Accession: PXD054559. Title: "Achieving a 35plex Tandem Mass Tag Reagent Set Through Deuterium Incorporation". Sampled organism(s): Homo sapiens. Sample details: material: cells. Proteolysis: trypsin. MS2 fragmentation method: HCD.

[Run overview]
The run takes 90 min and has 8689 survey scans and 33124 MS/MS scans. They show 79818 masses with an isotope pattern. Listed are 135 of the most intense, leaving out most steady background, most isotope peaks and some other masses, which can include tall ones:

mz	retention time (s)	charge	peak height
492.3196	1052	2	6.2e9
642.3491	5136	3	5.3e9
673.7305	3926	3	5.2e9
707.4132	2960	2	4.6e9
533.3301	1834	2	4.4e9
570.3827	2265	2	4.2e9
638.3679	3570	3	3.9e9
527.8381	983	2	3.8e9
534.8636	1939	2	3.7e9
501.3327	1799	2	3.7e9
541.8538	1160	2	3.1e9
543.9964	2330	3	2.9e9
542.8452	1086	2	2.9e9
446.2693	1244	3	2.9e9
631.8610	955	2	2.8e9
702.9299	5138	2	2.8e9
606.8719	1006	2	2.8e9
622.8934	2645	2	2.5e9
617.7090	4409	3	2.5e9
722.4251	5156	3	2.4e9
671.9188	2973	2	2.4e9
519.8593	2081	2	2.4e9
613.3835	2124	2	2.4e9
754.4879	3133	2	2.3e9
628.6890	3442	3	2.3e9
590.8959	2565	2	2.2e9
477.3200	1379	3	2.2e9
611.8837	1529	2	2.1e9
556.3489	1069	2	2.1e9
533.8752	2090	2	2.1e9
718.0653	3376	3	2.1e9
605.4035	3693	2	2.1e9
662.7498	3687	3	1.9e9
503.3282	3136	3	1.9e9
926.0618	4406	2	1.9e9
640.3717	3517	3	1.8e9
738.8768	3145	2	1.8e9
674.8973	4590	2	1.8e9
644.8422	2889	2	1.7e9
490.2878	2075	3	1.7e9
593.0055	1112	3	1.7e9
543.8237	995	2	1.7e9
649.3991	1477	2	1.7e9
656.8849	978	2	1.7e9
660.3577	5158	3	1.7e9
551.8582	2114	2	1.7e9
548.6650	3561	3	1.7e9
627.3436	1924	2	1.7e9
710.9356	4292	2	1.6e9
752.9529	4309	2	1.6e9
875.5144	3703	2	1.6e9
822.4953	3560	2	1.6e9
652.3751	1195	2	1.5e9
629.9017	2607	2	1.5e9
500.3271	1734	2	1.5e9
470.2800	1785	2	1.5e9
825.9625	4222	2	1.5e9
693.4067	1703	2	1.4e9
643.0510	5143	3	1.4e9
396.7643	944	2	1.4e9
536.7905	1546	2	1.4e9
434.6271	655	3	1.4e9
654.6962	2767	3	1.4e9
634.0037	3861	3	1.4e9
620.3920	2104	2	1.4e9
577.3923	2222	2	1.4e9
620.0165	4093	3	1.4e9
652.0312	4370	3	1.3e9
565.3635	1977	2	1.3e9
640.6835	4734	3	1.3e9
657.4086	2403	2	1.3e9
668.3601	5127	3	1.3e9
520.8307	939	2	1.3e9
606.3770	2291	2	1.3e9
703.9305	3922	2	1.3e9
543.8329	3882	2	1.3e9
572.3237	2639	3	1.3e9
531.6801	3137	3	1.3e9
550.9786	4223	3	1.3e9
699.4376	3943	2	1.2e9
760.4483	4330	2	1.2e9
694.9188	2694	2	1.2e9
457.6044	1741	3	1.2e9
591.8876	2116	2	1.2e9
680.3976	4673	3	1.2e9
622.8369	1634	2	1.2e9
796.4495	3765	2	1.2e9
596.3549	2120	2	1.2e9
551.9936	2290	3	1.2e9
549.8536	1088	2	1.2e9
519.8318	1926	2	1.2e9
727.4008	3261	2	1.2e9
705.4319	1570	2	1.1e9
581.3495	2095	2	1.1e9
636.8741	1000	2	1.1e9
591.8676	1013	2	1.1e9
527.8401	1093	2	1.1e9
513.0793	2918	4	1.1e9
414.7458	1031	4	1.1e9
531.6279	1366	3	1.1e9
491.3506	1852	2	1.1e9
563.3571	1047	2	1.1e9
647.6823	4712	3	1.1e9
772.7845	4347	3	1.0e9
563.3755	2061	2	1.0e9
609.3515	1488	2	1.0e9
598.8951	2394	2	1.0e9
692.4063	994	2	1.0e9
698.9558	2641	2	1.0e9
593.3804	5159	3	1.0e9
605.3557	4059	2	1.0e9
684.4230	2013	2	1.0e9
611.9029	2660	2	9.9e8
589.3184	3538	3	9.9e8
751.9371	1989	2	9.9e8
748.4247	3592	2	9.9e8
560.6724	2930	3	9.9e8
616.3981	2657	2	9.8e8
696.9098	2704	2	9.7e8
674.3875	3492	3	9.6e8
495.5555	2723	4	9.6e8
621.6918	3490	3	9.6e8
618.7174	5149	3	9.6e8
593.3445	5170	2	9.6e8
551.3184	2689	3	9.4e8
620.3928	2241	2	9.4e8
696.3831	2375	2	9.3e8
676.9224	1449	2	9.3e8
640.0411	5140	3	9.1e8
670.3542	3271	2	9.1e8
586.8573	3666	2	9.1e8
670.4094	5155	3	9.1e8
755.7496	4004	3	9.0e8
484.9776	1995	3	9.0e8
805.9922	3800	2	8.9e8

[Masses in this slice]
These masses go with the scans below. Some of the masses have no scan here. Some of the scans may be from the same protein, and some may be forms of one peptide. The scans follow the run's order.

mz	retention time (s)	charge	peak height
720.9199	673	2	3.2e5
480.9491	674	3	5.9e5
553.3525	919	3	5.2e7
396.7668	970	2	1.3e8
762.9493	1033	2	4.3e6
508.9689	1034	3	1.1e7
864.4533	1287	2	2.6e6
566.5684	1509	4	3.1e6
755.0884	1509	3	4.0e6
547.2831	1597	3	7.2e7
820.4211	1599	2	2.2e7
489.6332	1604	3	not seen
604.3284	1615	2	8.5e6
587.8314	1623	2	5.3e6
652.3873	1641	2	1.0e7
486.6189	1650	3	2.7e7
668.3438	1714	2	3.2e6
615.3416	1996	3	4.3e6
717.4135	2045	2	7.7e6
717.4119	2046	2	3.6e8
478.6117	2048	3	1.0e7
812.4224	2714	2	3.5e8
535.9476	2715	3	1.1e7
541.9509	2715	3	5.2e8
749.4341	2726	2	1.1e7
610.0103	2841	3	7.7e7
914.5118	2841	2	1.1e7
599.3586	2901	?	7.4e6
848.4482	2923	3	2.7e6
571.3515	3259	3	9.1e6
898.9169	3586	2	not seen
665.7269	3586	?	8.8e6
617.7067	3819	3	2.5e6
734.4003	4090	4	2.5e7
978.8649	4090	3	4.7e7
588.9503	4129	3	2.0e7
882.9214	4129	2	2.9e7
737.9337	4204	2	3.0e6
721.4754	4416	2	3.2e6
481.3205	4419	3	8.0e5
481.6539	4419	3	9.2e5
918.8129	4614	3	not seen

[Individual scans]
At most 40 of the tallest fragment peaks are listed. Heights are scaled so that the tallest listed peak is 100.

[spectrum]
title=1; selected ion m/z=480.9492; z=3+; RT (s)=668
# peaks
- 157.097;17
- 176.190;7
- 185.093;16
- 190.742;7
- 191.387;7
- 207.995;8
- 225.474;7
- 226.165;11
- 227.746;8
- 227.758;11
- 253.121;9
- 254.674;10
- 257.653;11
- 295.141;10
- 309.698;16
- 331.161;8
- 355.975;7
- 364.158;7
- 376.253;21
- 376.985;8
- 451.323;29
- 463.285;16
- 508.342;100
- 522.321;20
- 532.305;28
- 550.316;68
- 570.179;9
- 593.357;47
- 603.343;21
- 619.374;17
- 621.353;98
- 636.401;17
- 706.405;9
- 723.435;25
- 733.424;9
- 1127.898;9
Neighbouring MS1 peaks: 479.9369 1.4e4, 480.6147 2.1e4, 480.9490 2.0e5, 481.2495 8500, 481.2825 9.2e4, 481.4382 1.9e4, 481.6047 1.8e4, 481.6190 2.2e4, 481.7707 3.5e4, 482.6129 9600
Matched peaks: 508.342 is y2, 621.353 is b4, 550.316 is b3, 593.357 is a4, 451.323 is y1, 532.305 is b3-H2O, 723.435 is y4, 603.343 is b4-H2O, 376.253 is b1, 522.321 is a3, 157.097 is int. PS-CO, 619.374 is y3-NH3, 636.401 is y3, 463.285 is b2, 185.093 is int. PS, 226.165 is y1++, 254.674 is y2++, 706.405 is y4-NH3
Rank 1: (+304.21)-ASSAPSQGK(+304.21)
Est. probability: 0.99
Close rivals: none

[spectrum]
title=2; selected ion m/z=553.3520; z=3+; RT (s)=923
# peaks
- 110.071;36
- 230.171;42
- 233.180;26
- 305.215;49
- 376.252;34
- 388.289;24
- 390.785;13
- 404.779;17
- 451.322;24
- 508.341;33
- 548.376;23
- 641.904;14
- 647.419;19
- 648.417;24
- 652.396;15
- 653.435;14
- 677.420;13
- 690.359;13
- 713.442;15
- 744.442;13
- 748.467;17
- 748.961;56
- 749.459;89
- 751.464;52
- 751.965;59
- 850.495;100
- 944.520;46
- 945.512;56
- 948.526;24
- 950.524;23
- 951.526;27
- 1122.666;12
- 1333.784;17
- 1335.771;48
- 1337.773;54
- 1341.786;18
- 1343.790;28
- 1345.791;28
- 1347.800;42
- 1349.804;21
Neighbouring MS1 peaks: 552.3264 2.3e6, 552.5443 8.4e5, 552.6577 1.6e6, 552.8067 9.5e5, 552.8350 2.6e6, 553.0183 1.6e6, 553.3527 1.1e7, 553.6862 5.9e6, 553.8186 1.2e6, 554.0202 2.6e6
Matched peaks: 850.495 is y6, 305.215 is cleaved tag, 376.252 is b1, 508.341 is y2, 451.322 is y1, 404.779 is b2++, 652.396 is y4, 641.904 is y7++
Rank 1: (+304.21)-AK(+304.21)PTGSGK(+304.21)
Est. probability: 0.99
Close rivals: none

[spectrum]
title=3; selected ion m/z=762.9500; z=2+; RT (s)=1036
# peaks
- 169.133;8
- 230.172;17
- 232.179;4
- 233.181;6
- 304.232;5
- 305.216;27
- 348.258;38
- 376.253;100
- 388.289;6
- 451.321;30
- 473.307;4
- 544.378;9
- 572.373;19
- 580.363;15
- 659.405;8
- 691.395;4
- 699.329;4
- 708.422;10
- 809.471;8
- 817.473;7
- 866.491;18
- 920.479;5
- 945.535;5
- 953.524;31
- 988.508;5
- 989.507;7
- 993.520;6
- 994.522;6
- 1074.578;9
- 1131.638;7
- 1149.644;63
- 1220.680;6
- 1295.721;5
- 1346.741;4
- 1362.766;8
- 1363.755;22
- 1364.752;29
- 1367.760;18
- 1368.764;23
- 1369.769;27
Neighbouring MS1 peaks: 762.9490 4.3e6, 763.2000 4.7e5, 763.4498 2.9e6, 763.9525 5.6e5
Matched peaks: 376.253 is b1, 1149.644 is y8, 348.258 is a1, 953.524 is y6, 451.321 is y1, 305.216 is cleaved tag, 572.373 is b3, 866.491 is y5, 580.363 is y2, 708.422 is y3, 544.378 is a3, 1074.578 is b8, 809.471 is y4, 659.405 is b4, 817.473 is b6, 1131.638 is y8-H2O, 945.535 is b7, 473.307 is b2, 691.395 is y3-NH3
Rank 1: (+304.21)-APVSGTQEK(+304.21)
Est. probability: 0.99
Close rivals: none

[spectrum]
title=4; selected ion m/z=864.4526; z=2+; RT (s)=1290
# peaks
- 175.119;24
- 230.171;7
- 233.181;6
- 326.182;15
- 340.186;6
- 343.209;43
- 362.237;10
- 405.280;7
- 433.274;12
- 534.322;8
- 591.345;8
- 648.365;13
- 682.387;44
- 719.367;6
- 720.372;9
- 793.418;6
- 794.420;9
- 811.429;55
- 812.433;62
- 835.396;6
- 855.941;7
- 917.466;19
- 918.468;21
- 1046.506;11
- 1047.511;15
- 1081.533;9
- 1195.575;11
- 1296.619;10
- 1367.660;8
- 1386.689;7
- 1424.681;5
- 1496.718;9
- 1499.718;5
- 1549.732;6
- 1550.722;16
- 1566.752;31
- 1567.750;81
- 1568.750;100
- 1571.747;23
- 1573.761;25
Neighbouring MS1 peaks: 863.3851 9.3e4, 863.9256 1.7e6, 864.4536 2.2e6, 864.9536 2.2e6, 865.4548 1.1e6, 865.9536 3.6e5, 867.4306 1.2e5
Matched peaks: 811.429 is y7, 682.387 is y6, 343.209 is y3, 175.119 is y1, 918.468 is b8 iso1, 917.466 is b8, 326.182 is y3-NH3, 648.365 is b5, 433.274 is b2, 1046.506 is b9, 362.237 is b1, 534.322 is b3, 591.345 is b4, 855.941 is precursor-NH3++, 405.280 is a2, 793.418 is y7-H2O, 340.186 is int. EPL
Rank 1: (+304.21)-GATGGPGDEPLEPAR
Est. probability: 0.99
Close rivals: none

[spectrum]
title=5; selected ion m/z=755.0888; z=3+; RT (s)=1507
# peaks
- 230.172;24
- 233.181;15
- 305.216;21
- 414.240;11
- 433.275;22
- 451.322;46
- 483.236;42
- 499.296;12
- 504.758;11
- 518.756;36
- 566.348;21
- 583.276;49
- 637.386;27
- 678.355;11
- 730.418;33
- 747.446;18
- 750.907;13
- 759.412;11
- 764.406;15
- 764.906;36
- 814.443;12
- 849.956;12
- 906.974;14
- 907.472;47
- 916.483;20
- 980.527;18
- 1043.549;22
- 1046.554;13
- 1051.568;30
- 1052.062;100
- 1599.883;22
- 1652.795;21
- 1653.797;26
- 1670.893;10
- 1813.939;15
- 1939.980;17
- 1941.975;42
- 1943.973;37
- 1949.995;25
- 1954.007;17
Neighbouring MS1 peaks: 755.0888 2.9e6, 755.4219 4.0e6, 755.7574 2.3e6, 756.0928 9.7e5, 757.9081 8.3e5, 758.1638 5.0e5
Matched peaks: 451.322 is y1, 730.418 is b4-NH3, 637.386 is y3, 433.275 is b1, 305.216 is cleaved tag, 566.348 is y2, 747.446 is b4, 764.406 is b11++, 906.974 is b14++, 414.240 is b5-NH3++
Rank 1: (+304.21)-QASRPPIQNAC(+57.02)VADK(+304.21)
Est. probability: 0.90
Close rivals: none

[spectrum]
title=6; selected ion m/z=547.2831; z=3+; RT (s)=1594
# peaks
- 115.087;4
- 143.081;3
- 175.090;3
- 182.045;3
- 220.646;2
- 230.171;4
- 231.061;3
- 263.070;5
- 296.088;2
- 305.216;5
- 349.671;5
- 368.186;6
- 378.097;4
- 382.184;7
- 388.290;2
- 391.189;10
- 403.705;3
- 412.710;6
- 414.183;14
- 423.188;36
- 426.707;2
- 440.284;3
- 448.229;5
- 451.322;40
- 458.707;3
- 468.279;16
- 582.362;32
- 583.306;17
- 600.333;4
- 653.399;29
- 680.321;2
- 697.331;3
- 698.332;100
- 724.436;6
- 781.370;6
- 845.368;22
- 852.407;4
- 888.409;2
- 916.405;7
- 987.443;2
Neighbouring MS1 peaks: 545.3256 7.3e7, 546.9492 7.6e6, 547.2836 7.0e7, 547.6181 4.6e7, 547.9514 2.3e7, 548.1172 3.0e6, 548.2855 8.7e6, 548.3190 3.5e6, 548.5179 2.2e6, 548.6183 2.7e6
Matched peaks: 698.332 is b3, 451.322 is y1, 582.362 is y2, 653.399 is y3, 845.368 is b4, 583.306 is b2, 468.279 is b1, 916.405 is b5, 781.370 is b4-CH4SO, 724.436 is y4, 305.216 is cleaved tag, 263.070 is int. DM(+15.99), 852.407 is b5-CH4SO, 378.097 is int. DDM(+15.99), 115.087 is int. AA-CO, 143.081 is int. AA, 231.061 is int. DD, 440.284 is a1, 987.443 is b6, 680.321 is b3-H2O, 888.409 is a5
Rank 1: (+304.21)-YDDM(+15.99)AAAMK(+304.21)
Est. probability: 0.99
Close rivals: none

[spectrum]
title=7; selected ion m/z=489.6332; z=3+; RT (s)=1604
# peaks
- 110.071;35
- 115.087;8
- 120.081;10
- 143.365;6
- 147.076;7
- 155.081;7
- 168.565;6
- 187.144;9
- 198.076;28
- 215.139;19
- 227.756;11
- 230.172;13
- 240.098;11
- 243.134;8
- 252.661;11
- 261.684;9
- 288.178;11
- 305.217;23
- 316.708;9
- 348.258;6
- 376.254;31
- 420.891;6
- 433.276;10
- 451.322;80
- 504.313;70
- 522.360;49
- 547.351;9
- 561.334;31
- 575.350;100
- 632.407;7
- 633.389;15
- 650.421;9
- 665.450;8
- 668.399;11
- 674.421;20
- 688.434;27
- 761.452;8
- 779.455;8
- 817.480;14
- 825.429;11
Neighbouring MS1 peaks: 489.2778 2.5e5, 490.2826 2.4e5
Matched peaks: 575.350 is b3, 451.322 is y1, 504.313 is b2, 522.360 is y2, 376.254 is b1, 688.434 is b4, 305.217 is cleaved tag, 215.139 is int. LE-CO, 633.389 is y3-NH3, 817.480 is b5, 650.421 is y3, 261.684 is y2++, 547.351 is a3, 243.134 is int. LE, 761.452 is y4-H2O, 779.455 is y4, 632.407 is y3-H2O, 348.258 is a1
Rank 1: (+304.21)-AQALEQAK(+304.21)
Est. probability: 0.99
Close rivals: none

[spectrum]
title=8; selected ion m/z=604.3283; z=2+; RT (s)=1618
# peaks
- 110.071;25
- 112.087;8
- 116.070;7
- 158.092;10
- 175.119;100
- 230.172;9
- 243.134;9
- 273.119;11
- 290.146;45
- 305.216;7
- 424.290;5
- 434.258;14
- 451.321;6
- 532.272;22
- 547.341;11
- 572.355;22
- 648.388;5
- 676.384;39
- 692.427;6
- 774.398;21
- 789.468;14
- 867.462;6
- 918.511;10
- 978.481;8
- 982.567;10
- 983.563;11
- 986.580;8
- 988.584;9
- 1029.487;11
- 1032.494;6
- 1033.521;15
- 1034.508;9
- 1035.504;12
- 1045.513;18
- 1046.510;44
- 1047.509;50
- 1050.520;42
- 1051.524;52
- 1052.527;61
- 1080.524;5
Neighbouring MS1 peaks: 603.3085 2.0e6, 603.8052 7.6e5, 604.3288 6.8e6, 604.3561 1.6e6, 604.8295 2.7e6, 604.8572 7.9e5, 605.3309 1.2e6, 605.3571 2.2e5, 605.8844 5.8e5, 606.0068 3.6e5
Matched peaks: 175.119 is y1, 290.146 is y2, 676.384 is b3, 532.272 is y4, 774.398 is y6, 789.468 is b4, 434.258 is b1, 547.341 is b2, 273.119 is y2-NH3, 158.092 is y1-NH3, 918.511 is b5, 243.134 is int. LE, 112.087 is imm(R-NH3), 305.216 is cleaved tag, 648.388 is a3
Rank 1: (+304.21)-ELELEDR
Est. probability: 0.99
Close rivals: none

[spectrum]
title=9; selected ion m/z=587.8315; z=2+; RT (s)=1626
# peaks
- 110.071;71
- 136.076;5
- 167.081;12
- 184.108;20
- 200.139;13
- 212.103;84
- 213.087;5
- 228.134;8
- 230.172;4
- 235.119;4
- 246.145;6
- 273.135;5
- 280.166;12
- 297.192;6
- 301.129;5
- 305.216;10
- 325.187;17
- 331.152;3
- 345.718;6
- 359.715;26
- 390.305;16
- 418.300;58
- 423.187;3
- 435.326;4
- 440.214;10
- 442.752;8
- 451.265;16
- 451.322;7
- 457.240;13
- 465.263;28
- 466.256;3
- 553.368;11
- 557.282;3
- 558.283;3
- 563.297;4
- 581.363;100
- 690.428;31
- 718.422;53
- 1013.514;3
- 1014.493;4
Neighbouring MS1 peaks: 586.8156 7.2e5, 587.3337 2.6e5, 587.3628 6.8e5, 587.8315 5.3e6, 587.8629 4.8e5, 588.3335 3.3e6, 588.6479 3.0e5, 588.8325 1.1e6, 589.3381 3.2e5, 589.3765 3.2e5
Matched peaks: 581.363 is b2, 212.103 is int. PN, 110.071 is imm(H), 418.300 is b1, 718.422 is b3, 690.428 is a3, 465.263 is b5++, 184.108 is int. PN-CO, 325.187 is int. PNI, 390.305 is a1, 457.240 is y4, 553.368 is a2, 305.216 is cleaved tag, 440.214 is y4-NH3, 228.134 is y2-H2O, 246.145 is y2, 301.129 is int. YH, 273.135 is int. YH-CO, 136.076 is imm(Y), 235.119 is int. HP
Rank 1: (+304.21)-IYHPNIN
Est. probability: 0.80
Close rivals: something else 0.20

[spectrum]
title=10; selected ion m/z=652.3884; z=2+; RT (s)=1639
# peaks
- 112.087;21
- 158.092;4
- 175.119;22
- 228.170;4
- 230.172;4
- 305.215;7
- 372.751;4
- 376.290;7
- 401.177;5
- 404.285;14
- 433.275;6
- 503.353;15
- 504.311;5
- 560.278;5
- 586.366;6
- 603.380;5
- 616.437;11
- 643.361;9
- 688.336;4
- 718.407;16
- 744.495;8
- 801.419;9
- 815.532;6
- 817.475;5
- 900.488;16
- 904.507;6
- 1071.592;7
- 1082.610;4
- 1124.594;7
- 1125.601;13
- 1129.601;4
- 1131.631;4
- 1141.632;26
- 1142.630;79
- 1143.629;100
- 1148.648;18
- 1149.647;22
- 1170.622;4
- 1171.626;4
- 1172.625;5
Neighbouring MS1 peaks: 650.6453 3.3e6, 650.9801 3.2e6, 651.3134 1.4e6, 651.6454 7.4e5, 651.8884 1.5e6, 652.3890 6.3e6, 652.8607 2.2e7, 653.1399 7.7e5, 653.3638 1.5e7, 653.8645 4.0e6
Matched peaks: 175.119 is y1, 112.087 is imm(R-NH3), 900.488 is y8, 503.353 is b2, 404.285 is b1, 616.437 is b3, 801.419 is y7, 744.495 is b4, 305.215 is cleaved tag, 376.290 is a1, 815.532 is b5, 560.278 is y5, 401.177 is y3-NH3, 688.336 is y6, 158.092 is y1-NH3
Rank 1: (+304.21)-VVLQAANER
Est. probability: 0.99
Close rivals: none

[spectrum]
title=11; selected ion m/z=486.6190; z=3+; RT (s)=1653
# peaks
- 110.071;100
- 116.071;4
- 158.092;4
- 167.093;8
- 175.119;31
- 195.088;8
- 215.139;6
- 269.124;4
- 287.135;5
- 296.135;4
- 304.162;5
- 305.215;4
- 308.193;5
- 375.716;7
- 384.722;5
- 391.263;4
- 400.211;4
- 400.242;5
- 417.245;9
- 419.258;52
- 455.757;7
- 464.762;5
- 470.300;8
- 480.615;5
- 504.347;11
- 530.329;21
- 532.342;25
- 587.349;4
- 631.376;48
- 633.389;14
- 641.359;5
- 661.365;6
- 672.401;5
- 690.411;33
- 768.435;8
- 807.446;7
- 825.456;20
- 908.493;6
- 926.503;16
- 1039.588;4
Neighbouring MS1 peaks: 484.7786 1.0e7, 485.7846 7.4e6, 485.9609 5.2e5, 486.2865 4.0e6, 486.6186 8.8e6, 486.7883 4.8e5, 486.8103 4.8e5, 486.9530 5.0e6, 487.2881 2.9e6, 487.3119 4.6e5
Matched peaks: 110.071 is imm(H), 419.258 is b1, 631.376 is y5, 690.411 is b4, 175.119 is y1, 532.342 is b2, 530.329 is y4, 825.456 is y7, 926.503 is y8, 633.389 is b3, 504.347 is a2, 417.245 is y3, 768.435 is y6, 167.093 is int. GH-CO, 195.088 is int. GH, 375.716 is y6-H2O++, 807.446 is y7-H2O, 455.757 is b6-H2O++, 908.493 is y8-H2O, 215.139 is int. IT, 287.135 is y2-NH3, 672.401 is b4-H2O, 480.615 is precursor-H2O+++, 464.762 is b6++, 384.722 is y6++, 304.162 is y2, 158.092 is y1-NH3, 1039.588 is y9, 305.215 is cleaved tag, 296.135 is int. TGH, 391.263 is a1
Rank 1: (+304.21)-NITGHTLLER
Est. probability: 0.99
Close rivals: none

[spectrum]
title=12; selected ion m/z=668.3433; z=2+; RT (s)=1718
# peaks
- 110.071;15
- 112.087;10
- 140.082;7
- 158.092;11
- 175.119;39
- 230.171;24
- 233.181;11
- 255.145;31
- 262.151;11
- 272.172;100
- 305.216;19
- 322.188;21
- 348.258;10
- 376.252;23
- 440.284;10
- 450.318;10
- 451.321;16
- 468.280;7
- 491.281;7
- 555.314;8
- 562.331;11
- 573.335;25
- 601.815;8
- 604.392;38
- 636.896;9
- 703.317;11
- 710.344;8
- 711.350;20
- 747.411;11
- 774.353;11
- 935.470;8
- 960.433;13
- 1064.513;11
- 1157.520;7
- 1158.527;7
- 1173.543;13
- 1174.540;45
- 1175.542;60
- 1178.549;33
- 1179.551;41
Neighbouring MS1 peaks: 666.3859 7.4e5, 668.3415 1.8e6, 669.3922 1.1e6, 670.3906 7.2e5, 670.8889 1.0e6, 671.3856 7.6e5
Matched peaks: 272.172 is y2, 175.119 is y1, 255.145 is y2-NH3, 376.252 is b1, 305.216 is cleaved tag, 960.433 is y9, 774.353 is y8, 1064.513 is b8, 562.331 is b2, 747.411 is b5, 158.092 is y1-NH3, 703.317 is y7, 348.258 is a1, 112.087 is imm(R-NH3), 935.470 is b7
Rank 1: (+304.21)-AWAGGMGEPR
Est. probability: 0.99
Close rivals: none

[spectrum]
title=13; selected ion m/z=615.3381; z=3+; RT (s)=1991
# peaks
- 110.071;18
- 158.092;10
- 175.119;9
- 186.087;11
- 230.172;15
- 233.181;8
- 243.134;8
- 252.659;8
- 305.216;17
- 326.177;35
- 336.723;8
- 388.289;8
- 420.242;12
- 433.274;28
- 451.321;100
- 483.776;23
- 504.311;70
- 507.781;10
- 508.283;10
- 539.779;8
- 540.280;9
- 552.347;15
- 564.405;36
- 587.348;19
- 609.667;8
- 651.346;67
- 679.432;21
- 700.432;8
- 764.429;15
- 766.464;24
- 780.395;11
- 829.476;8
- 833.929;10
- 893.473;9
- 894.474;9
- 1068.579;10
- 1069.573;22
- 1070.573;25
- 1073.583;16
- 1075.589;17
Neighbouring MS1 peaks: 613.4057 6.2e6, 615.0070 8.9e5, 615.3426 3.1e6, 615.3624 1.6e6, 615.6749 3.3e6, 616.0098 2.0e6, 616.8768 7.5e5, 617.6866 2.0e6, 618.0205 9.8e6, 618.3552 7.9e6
Matched peaks: 451.321 is y1, 504.311 is b2, 651.346 is b3, 564.405 is y2, 433.274 is b1, 766.464 is y4, 679.432 is y3, 587.348 is b3-CH4SO, 305.216 is cleaved tag, 764.429 is b4, 186.087 is int. NA, 158.092 is int. NA-CO, 894.474 is b5 iso1, 893.473 is b5, 700.432 is b4-CH4SO, 609.667 is precursor-NH3+++, 243.134 is int. LE, 829.476 is b5-CH4SO
Rank 1: (+304.21)-QAM(+15.99)LENASDIK(+304.21)
Est. probability: 0.90
Close rivals: none

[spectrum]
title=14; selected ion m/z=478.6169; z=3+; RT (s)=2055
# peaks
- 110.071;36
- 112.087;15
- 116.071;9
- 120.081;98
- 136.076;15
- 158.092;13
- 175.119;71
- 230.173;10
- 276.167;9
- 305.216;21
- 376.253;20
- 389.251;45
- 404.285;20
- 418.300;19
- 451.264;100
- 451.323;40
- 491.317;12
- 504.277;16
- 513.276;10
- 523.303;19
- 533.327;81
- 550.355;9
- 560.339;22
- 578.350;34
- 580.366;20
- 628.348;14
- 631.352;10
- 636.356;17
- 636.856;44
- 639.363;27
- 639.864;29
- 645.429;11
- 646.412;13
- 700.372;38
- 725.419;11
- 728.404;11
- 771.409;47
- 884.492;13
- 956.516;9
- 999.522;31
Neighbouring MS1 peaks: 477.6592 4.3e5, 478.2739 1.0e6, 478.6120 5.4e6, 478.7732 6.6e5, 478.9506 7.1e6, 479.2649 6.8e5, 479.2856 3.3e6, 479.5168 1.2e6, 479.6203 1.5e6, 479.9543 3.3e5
Matched peaks: 451.264 is y8++, 533.327 is b2, 175.119 is y1, 771.409 is y7-NH3, 389.251 is y3, 700.372 is y6-NH3, 999.522 is y9-NH3, 305.216 is cleaved tag, 418.300 is b1, 523.303 is b7++, 504.277 is y4, 112.087 is imm(R-NH3), 884.492 is y8-NH3, 646.412 is b3, 158.092 is y1-NH3, 276.167 is y2
Rank 1: (+304.21)-LDIAGRDITR
Est. probability: 0.99
Close rivals: none

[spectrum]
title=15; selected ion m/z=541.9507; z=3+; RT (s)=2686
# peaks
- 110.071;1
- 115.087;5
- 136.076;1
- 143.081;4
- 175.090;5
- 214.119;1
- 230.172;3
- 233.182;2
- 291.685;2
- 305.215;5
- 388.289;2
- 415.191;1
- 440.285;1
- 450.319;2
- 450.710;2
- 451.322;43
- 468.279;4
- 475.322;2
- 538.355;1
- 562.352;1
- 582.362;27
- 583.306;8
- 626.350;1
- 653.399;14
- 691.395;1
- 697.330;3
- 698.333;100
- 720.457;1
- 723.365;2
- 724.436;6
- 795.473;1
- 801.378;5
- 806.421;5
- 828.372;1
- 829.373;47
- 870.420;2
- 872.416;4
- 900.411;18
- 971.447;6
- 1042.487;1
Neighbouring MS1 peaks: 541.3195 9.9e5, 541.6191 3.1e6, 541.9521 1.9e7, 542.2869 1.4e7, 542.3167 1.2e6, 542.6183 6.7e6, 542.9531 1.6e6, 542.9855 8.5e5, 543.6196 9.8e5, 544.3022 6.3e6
Compared with scan 6, this peptide measures about 16.00 Da lighter. The peaks in common include scan 6's b1, b2, b3, y1, y2, y3 and y4. Shifted by that mass: that scan's b4 to 829.373, b5 to 900.411, b6 to 971.447.
Matched peaks: 698.333 is b3, 829.373 is b4, 451.322 is y1, 582.362 is y2, 900.411 is b5, 653.399 is y3, 583.306 is b2, 724.436 is y4, 971.447 is b6, 115.087 is int. AA-CO, 305.215 is cleaved tag, 801.378 is a4, 143.081 is int. AA, 468.279 is b1, 872.416 is a5, 291.685 is y2++, 1042.487 is b7, 136.076 is imm(Y), 440.285 is a1, 795.473 is y5, 214.119 is int. AAA
Rank 1: (+304.21)-YDDMAAAMK(+304.21)
Est. probability: 0.99
Close rivals: none

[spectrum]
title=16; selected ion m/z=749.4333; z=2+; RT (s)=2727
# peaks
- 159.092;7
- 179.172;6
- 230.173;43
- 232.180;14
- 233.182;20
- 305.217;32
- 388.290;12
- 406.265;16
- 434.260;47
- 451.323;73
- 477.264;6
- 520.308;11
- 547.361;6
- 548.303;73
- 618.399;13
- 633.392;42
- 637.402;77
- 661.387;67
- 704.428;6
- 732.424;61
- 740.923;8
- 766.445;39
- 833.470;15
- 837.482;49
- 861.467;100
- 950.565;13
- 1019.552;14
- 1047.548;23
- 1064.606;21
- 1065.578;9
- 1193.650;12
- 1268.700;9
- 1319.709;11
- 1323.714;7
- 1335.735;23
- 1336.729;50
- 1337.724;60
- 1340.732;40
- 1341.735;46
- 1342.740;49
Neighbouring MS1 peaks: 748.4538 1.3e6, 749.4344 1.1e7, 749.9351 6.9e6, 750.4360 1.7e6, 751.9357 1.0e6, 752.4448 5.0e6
Matched peaks: 861.467 is b5, 637.402 is y2, 548.303 is b2, 451.323 is y1, 661.387 is b3, 732.424 is b4, 837.482 is y4, 434.260 is b1, 633.392 is a3, 766.445 is y3, 305.217 is cleaved tag, 1047.548 is b6, 1064.606 is y6, 406.265 is a1, 833.470 is a5, 1019.552 is a6, 950.565 is y5, 520.308 is a2, 740.923 is precursor-NH3++, 159.092 is imm(W), 704.428 is a4
Rank 1: (+304.21)-ENIAEWK(+304.21)
Est. probability: 0.99
Close rivals: none

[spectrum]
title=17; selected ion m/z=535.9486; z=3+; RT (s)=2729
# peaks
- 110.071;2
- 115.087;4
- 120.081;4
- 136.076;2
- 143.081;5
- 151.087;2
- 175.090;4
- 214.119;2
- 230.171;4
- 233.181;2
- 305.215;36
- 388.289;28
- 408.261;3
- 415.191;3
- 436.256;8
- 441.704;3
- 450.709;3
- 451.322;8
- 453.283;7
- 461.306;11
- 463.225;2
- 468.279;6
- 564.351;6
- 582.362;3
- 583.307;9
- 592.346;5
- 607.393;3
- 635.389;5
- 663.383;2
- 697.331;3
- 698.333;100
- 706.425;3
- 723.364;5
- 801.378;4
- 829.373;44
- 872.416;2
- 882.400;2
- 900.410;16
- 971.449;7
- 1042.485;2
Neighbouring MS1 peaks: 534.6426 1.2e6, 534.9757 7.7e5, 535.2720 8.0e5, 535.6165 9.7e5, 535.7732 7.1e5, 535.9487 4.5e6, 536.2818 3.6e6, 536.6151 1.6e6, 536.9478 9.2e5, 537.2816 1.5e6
Matched peaks: no ion series assigned
Rank 1: not identified

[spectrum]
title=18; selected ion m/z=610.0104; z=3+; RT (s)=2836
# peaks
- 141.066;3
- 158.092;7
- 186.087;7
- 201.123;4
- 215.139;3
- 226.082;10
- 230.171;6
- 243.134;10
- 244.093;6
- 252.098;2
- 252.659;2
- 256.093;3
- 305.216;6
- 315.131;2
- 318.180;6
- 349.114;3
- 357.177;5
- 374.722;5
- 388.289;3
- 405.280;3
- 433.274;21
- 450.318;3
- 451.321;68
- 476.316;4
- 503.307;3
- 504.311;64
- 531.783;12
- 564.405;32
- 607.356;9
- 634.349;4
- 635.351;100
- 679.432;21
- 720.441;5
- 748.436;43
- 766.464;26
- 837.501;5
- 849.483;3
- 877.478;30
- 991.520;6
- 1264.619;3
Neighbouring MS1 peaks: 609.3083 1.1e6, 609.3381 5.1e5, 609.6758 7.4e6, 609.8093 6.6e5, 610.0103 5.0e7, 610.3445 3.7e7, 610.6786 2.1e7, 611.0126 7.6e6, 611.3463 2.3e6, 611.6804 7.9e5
Compared with scan 13, the neutral mass is about 15.98 Da lighter. The peaks in common include scan 13's b1, b2, y1, y2, y3 and y4. Moved by the same mass: scan 13's b3 to 635.351, b4 to 748.436, b5 to 877.478.
Matched peaks: 635.351 is b3, 451.321 is y1, 504.311 is b2, 748.436 is b4, 564.405 is y2, 877.478 is b5, 766.464 is y4, 433.274 is b1, 679.432 is y3, 226.082 is int. EN-H2O, 243.134 is int. LE, 607.356 is a3, 158.092 is int. NA-CO, 186.087 is int. NA, 305.216 is cleaved tag, 244.093 is int. EN, 991.520 is b6, 720.441 is a4, 837.501 is y5, 357.177 is int. LEN, 476.316 is a2, 849.483 is a5, 215.139 is int. LE-CO, 1264.619 is b9, 405.280 is a1, 315.131 is int. ENA
Rank 1: (+304.21)-QAMLENASDIK(+304.21)
Est. probability: 0.99
Close rivals: none

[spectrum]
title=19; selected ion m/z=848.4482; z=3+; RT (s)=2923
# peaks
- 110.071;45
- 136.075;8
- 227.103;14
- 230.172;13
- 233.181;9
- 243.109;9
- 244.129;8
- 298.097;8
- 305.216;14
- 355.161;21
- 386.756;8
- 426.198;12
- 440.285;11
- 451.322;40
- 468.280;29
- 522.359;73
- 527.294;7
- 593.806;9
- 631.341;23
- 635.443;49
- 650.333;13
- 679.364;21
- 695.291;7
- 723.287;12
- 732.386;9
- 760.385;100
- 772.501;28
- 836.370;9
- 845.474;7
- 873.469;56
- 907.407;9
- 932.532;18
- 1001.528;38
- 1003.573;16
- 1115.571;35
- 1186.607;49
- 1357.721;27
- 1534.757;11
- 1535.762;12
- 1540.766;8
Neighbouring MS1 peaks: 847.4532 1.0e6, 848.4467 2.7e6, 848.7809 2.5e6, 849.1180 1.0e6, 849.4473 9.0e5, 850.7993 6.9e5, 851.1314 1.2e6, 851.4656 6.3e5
Matched peaks: 760.385 is b3, 522.359 is y2, 873.469 is b4, 1186.607 is b7, 635.443 is y3, 110.071 is imm(H), 451.322 is y1, 1001.528 is b5, 1115.571 is b6, 468.280 is b1, 772.501 is y4, 1357.721 is y9, 631.341 is b2, 679.364 is y9++, 355.161 is int. PEQ, 932.532 is y5, 1003.573 is y6, 305.216 is cleaved tag, 227.103 is int. PE, 723.287 is int. PEQAC(+57.02)H, 426.198 is int. APEQ, 440.285 is a1, 732.386 is a3, 243.109 is int. QN, 298.097 is int. C(+57.02)H, 386.756 is y4++, 136.075 is imm(Y), 1540.766 is b10, 845.474 is a4
Rank 1: (+304.21)-YYEIQNAPEQAC(+57.02)HLAK(+304.21)
Est. probability: 0.99
Close rivals: none

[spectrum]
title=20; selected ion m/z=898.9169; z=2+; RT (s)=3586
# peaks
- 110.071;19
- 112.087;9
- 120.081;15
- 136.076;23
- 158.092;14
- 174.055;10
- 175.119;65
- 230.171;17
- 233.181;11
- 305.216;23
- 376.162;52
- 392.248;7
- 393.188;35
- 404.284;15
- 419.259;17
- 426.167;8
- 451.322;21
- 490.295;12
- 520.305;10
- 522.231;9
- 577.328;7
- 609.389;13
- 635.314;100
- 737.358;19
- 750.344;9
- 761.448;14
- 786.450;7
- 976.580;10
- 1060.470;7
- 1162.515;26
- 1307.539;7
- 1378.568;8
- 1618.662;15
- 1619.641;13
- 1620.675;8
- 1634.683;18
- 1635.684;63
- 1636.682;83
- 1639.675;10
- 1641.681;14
Matched peaks: 635.314 is y4, 175.119 is y1, 376.162 is y2-NH3, 393.188 is y2, 1162.515 is b7, 305.216 is cleaved tag, 136.076 is imm(Y), 737.358 is b4, 419.259 is b1, 120.081 is imm(F), 158.092 is y1-NH3, 490.295 is b2, 522.231 is y3, 750.344 is y5, 112.087 is imm(R-NH3), 1378.568 is y10, 426.167 is int. YFD, 1060.470 is y7, 1307.539 is y9, 577.328 is b3
Rank 1: (+304.21)-NASC(+57.02)YFDIEW(+31.99)R
Est. probability: 0.90
Close rivals: none

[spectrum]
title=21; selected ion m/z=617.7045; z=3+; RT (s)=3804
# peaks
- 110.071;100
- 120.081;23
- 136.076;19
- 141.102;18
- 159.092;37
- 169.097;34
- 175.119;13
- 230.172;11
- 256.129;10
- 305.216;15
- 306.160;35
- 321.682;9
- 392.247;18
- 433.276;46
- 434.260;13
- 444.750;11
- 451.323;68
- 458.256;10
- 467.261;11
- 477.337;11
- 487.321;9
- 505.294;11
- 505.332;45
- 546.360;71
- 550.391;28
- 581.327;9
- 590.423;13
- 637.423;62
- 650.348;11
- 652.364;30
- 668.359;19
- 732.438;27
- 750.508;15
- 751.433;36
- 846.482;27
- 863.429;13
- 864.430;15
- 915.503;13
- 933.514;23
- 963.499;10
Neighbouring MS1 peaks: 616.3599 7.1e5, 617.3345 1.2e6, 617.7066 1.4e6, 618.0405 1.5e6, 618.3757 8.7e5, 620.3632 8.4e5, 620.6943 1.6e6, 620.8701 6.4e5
Matched peaks: 546.360 is b2, 451.323 is y1, 637.423 is y3, 433.276 is b1, 159.092 is imm(W), 169.097 is int. PA, 550.391 is y2, 732.438 is b3, 846.482 is b4, 933.514 is b5, 141.102 is int. PA-CO, 750.508 is y4, 305.216 is cleaved tag, 915.503 is b5-H2O, 256.129 is int. SPA
Rank 1: (+304.21)-QIWNSPAISVK(+304.21)
Est. probability: 0.99
Close rivals: none

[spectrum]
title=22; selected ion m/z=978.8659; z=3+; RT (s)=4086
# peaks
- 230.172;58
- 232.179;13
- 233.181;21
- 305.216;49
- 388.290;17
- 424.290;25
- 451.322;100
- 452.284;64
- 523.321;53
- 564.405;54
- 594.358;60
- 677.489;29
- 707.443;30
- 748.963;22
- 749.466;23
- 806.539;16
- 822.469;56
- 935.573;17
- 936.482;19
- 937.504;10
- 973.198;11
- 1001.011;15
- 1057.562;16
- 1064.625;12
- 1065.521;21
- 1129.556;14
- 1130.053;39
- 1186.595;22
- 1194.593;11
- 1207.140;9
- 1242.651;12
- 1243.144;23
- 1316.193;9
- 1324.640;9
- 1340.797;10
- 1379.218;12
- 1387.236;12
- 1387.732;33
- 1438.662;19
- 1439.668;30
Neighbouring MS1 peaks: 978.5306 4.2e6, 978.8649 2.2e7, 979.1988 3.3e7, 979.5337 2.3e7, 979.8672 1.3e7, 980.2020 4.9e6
Matched peaks: 451.322 is y1, 452.284 is b1, 594.358 is b3, 822.469 is b5, 564.405 is y2, 523.321 is b2, 305.216 is cleaved tag, 1439.668 is b10 iso1, 707.443 is b4, 677.489 is y3, 424.290 is a1, 749.466 is y7++ iso1, 748.963 is y7++, 1438.662 is b10, 935.573 is y5, 806.539 is y4, 1129.556 is b14++, 1064.625 is y6, 1194.593 is b8, 973.198 is precursor-NH3+++
Rank 1: (+304.21)-FAALDNEEEDK(+304.21)EEEIIK(+304.21)
Est. probability: 0.99
Close rivals: none

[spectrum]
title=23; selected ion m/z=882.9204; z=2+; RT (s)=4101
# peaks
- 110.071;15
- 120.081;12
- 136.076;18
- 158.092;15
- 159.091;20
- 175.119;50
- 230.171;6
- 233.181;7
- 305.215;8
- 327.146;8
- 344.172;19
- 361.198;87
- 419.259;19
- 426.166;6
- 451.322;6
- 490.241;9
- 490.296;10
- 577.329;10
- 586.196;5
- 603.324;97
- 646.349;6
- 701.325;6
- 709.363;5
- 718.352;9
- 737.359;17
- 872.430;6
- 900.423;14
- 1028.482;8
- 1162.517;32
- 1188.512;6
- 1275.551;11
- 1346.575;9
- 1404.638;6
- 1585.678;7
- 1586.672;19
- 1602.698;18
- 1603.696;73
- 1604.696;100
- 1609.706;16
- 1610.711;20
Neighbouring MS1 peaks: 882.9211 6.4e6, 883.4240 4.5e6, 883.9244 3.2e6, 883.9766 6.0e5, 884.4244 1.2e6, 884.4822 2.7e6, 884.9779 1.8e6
Relative to scan 20, the neutral mass is about 31.99 Da lighter. Shared peaks include scan 20's b1, b2, b3, b4, b7 and y1. Moved by the same mass: that scan's y2 to 361.198, y3 to 490.241, y4 to 603.324, y5 to 718.352, y7 to 1028.482.
Matched peaks: 603.324 is y4, 361.198 is y2, 175.119 is y1, 1162.517 is b7, 159.091 is imm(W), 419.259 is b1, 344.172 is y2-NH3, 136.076 is imm(Y), 737.359 is b4, 158.092 is y1-NH3, 900.423 is b5, 120.081 is imm(F), 1275.551 is y9, 490.296 is b2, 577.329 is b3, 490.241 is y3, 718.352 is y5, 1346.575 is y10, 305.215 is cleaved tag, 1028.482 is y7, 701.325 is y5-NH3, 1404.638 is b9, 426.166 is int. YFD, 1188.512 is y8, 872.430 is a5, 586.196 is int. C(+57.02)YFD, 709.363 is a4
Rank 1: (+304.21)-NASC(+57.02)YFDIEWR
Est. probability: 0.99
Close rivals: none

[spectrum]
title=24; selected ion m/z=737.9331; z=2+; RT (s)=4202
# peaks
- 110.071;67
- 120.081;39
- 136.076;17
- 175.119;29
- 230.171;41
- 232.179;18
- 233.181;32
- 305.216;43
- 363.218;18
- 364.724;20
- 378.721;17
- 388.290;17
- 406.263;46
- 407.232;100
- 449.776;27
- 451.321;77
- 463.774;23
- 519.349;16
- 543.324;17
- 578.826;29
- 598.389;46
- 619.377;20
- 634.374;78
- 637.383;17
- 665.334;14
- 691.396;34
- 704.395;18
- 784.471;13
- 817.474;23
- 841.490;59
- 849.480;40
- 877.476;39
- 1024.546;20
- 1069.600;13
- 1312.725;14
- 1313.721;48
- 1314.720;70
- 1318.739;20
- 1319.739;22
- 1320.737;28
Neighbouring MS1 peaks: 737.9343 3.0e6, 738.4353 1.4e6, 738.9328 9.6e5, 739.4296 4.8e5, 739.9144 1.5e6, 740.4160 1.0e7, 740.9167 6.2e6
Matched peaks: 634.374 is b3, 451.321 is y1, 841.490 is y4, 406.263 is b1, 598.389 is y2, 305.216 is cleaved tag, 849.480 is a5, 120.081 is imm(F), 877.476 is b5, 691.396 is b4, 1024.546 is b6, 519.349 is b2, 1069.600 is y6, 784.471 is y3
Rank 1: (+304.21)-TLDGWFK(+304.21)
Est. probability: 0.99
Close rivals: none

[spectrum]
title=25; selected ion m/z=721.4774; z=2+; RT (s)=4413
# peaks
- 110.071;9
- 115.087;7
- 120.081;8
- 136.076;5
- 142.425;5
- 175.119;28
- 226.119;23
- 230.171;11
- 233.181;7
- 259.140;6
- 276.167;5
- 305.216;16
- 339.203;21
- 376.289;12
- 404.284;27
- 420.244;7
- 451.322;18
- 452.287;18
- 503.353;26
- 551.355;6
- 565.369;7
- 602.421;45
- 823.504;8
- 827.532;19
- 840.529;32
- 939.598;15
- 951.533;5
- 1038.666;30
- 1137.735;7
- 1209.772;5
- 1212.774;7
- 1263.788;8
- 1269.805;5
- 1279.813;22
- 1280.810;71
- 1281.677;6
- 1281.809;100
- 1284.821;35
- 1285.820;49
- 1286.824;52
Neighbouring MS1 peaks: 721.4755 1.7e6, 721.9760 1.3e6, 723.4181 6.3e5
Matched peaks: 602.421 is b3, 840.529 is y7, 1038.666 is y9, 175.119 is y1, 404.284 is b1, 503.353 is b2, 339.203 is int. PQI, 827.532 is b5, 452.287 is int. PQII, 305.216 is cleaved tag, 939.598 is y8, 376.289 is a1, 823.504 is y7-NH3, 565.369 is int. PQIII, 259.140 is y2-NH3, 276.167 is y2
Rank 1: (+304.21)-VVVPQIIITR
Est. probability: 0.99
Close rivals: none

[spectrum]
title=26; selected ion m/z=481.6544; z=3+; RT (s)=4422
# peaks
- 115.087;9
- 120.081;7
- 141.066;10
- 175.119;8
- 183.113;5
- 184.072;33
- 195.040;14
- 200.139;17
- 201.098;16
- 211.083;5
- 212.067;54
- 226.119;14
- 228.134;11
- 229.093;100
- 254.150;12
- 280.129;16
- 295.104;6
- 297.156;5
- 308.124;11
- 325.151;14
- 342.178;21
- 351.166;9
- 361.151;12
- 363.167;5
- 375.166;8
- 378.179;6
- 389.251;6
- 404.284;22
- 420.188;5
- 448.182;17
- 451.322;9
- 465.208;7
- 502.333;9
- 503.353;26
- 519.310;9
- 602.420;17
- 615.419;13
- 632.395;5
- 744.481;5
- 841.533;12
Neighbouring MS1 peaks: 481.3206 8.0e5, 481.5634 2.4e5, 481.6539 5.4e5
Matched peaks: 503.353 is b2, 404.284 is b1, 602.420 is b3, 615.419 is y5, 502.333 is y4, 175.119 is y1, 389.251 is y3
Rank 1: (+304.21)-VVVPQIIITR selected as M+1
Est. probability: 0.99
Close rivals: none

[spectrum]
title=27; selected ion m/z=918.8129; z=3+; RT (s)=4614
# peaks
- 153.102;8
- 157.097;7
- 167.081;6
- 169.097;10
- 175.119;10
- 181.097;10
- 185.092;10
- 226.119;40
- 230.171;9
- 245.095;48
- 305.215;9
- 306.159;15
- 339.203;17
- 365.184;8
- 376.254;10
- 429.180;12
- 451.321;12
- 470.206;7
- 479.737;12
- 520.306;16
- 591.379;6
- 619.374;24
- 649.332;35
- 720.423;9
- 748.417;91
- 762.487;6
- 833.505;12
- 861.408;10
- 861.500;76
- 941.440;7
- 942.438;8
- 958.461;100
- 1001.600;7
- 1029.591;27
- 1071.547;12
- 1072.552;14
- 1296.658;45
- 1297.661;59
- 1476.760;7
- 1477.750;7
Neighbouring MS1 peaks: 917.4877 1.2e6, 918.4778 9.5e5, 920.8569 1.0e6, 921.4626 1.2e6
Matched peaks: no ion series assigned
Rank 1: no confident match

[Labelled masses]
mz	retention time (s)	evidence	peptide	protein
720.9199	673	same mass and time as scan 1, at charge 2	(+304.21)-ASSAPSQGK(+304.21)	MICAL3
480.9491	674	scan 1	(+304.21)-ASSAPSQGK(+304.21)	MICAL3
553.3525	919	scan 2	(+304.21)-AK(+304.21)PTGSGK(+304.21)	RIOX2
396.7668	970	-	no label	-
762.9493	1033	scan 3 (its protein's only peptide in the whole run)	(+304.21)-APVSGTQEK(+304.21)	RAF1 (rests on one peptide)
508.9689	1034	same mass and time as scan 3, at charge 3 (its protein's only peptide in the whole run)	(+304.21)-APVSGTQEK(+304.21)	RAF1 (rests on one peptide)
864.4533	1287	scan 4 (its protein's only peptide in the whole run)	(+304.21)-GATGGPGDEPLEPAR	AJUBA (rests on one peptide)
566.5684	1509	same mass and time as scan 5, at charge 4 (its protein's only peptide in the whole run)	(+304.21)-QASRPPIQNAC(+57.02)VADK(+304.21)	RRP36 (rests on one peptide)
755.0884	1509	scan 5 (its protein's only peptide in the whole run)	(+304.21)-QASRPPIQNAC(+57.02)VADK(+304.21)	RRP36 (rests on one peptide)
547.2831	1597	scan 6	(+304.21)-YDDM(+15.99)AAAMK(+304.21)	YWHAG (or a close relative)
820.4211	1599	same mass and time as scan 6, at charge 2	(+304.21)-YDDM(+15.99)AAAMK(+304.21)	YWHAG (or a close relative)
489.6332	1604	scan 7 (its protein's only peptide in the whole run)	(+304.21)-AQALEQAK(+304.21)	SMOC1 (rests on one peptide)
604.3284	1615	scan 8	(+304.21)-ELELEDR	MICAL3
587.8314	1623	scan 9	(+304.21)-IYHPNIN (uncertain)	UBE2D3 (or a close relative), if the peptide is right
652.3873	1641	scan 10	(+304.21)-VVLQAANER	FSCN1
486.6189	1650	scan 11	(+304.21)-NITGHTLLER	ACSF3
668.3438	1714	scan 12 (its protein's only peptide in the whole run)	(+304.21)-AWAGGMGEPR	NAT14 (rests on one peptide)
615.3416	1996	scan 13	(+304.21)-QAM(+15.99)LENASDIK(+304.21)	ABCF1
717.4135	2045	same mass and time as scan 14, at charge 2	(+304.21)-LDIAGRDITR	ACTR2
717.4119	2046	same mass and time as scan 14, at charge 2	(+304.21)-LDIAGRDITR	ACTR2
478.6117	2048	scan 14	(+304.21)-LDIAGRDITR	ACTR2
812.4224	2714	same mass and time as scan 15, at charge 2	(+304.21)-YDDMAAAMK(+304.21)	YWHAG (or a close relative)
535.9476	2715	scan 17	no label	-
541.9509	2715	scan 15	(+304.21)-YDDMAAAMK(+304.21)	YWHAG (or a close relative)
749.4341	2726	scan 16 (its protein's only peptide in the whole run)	(+304.21)-ENIAEWK(+304.21)	PRPS2 (rests on one peptide)
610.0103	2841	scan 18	(+304.21)-QAMLENASDIK(+304.21)	ABCF1
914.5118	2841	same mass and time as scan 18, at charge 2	(+304.21)-QAMLENASDIK(+304.21)	ABCF1
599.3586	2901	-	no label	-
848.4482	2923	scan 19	(+304.21)-YYEIQNAPEQAC(+57.02)HLAK(+304.21)	YWHAG
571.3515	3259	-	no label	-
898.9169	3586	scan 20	(+304.21)-NASC(+57.02)YFDIEW(+31.99)R	FSCN1
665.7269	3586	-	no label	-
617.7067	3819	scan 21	(+304.21)-QIWNSPAISVK(+304.21)	RIOX2
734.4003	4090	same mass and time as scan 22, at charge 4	(+304.21)-FAALDNEEEDK(+304.21)EEEIIK(+304.21)	ABCF1
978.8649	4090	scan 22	(+304.21)-FAALDNEEEDK(+304.21)EEEIIK(+304.21)	ABCF1
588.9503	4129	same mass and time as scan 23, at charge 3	(+304.21)-NASC(+57.02)YFDIEWR	FSCN1
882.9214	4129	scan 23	(+304.21)-NASC(+57.02)YFDIEWR	FSCN1
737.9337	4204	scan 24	(+304.21)-TLDGWFK(+304.21)	ACSF3
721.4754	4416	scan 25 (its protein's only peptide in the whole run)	(+304.21)-VVVPQIIITR	SPATA33 (rests on one peptide)
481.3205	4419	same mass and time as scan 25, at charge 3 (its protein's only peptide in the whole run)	(+304.21)-VVVPQIIITR	SPATA33 (rests on one peptide)
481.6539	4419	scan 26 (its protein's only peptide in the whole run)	(+304.21)-VVVPQIIITR selected as M+1	SPATA33 (rests on one peptide)
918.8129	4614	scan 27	no label	-

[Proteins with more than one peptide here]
- Scans 1 and 8: 2 peptides of [F-actin]-monooxygenase MICAL3 (MICAL3, Q7RTP6). These scans cover residues 1635-1643 and 1920-1926 of its 2002 residues.
- Scans 2 and 21: 2 peptides of Ribosomal oxygenase 2 (RIOX2, Q8IUF8). These scans cover residues 5-12 and 429-439 of its 465 residues.
- Scans 6, 15 and 19: 2 peptides of 14-3-3 protein gamma (YWHAG, P61981). These scans cover residues 20-28 and 183-198 of its 247 residues. 1 of the peptides could also come from a close relative.
- Scans 10, 20 and 23: 2 peptides of Fascin (FSCN1, Q16658). These scans cover residues 263-271 and 331-341 of its 493 residues.
- Scans 11 and 24: 2 peptides of Malonate--CoA ligase ACSF3, mitochondrial (ACSF3, Q4G176). These scans cover residues 345-354 and 448-454 of its 576 residues.
- Scans 13, 18 and 22: 2 peptides of ATP-binding cassette sub-family F member 1 (ABCF1, Q8NE71). These scans cover residues 193-209 and 295-305 of its 845 residues.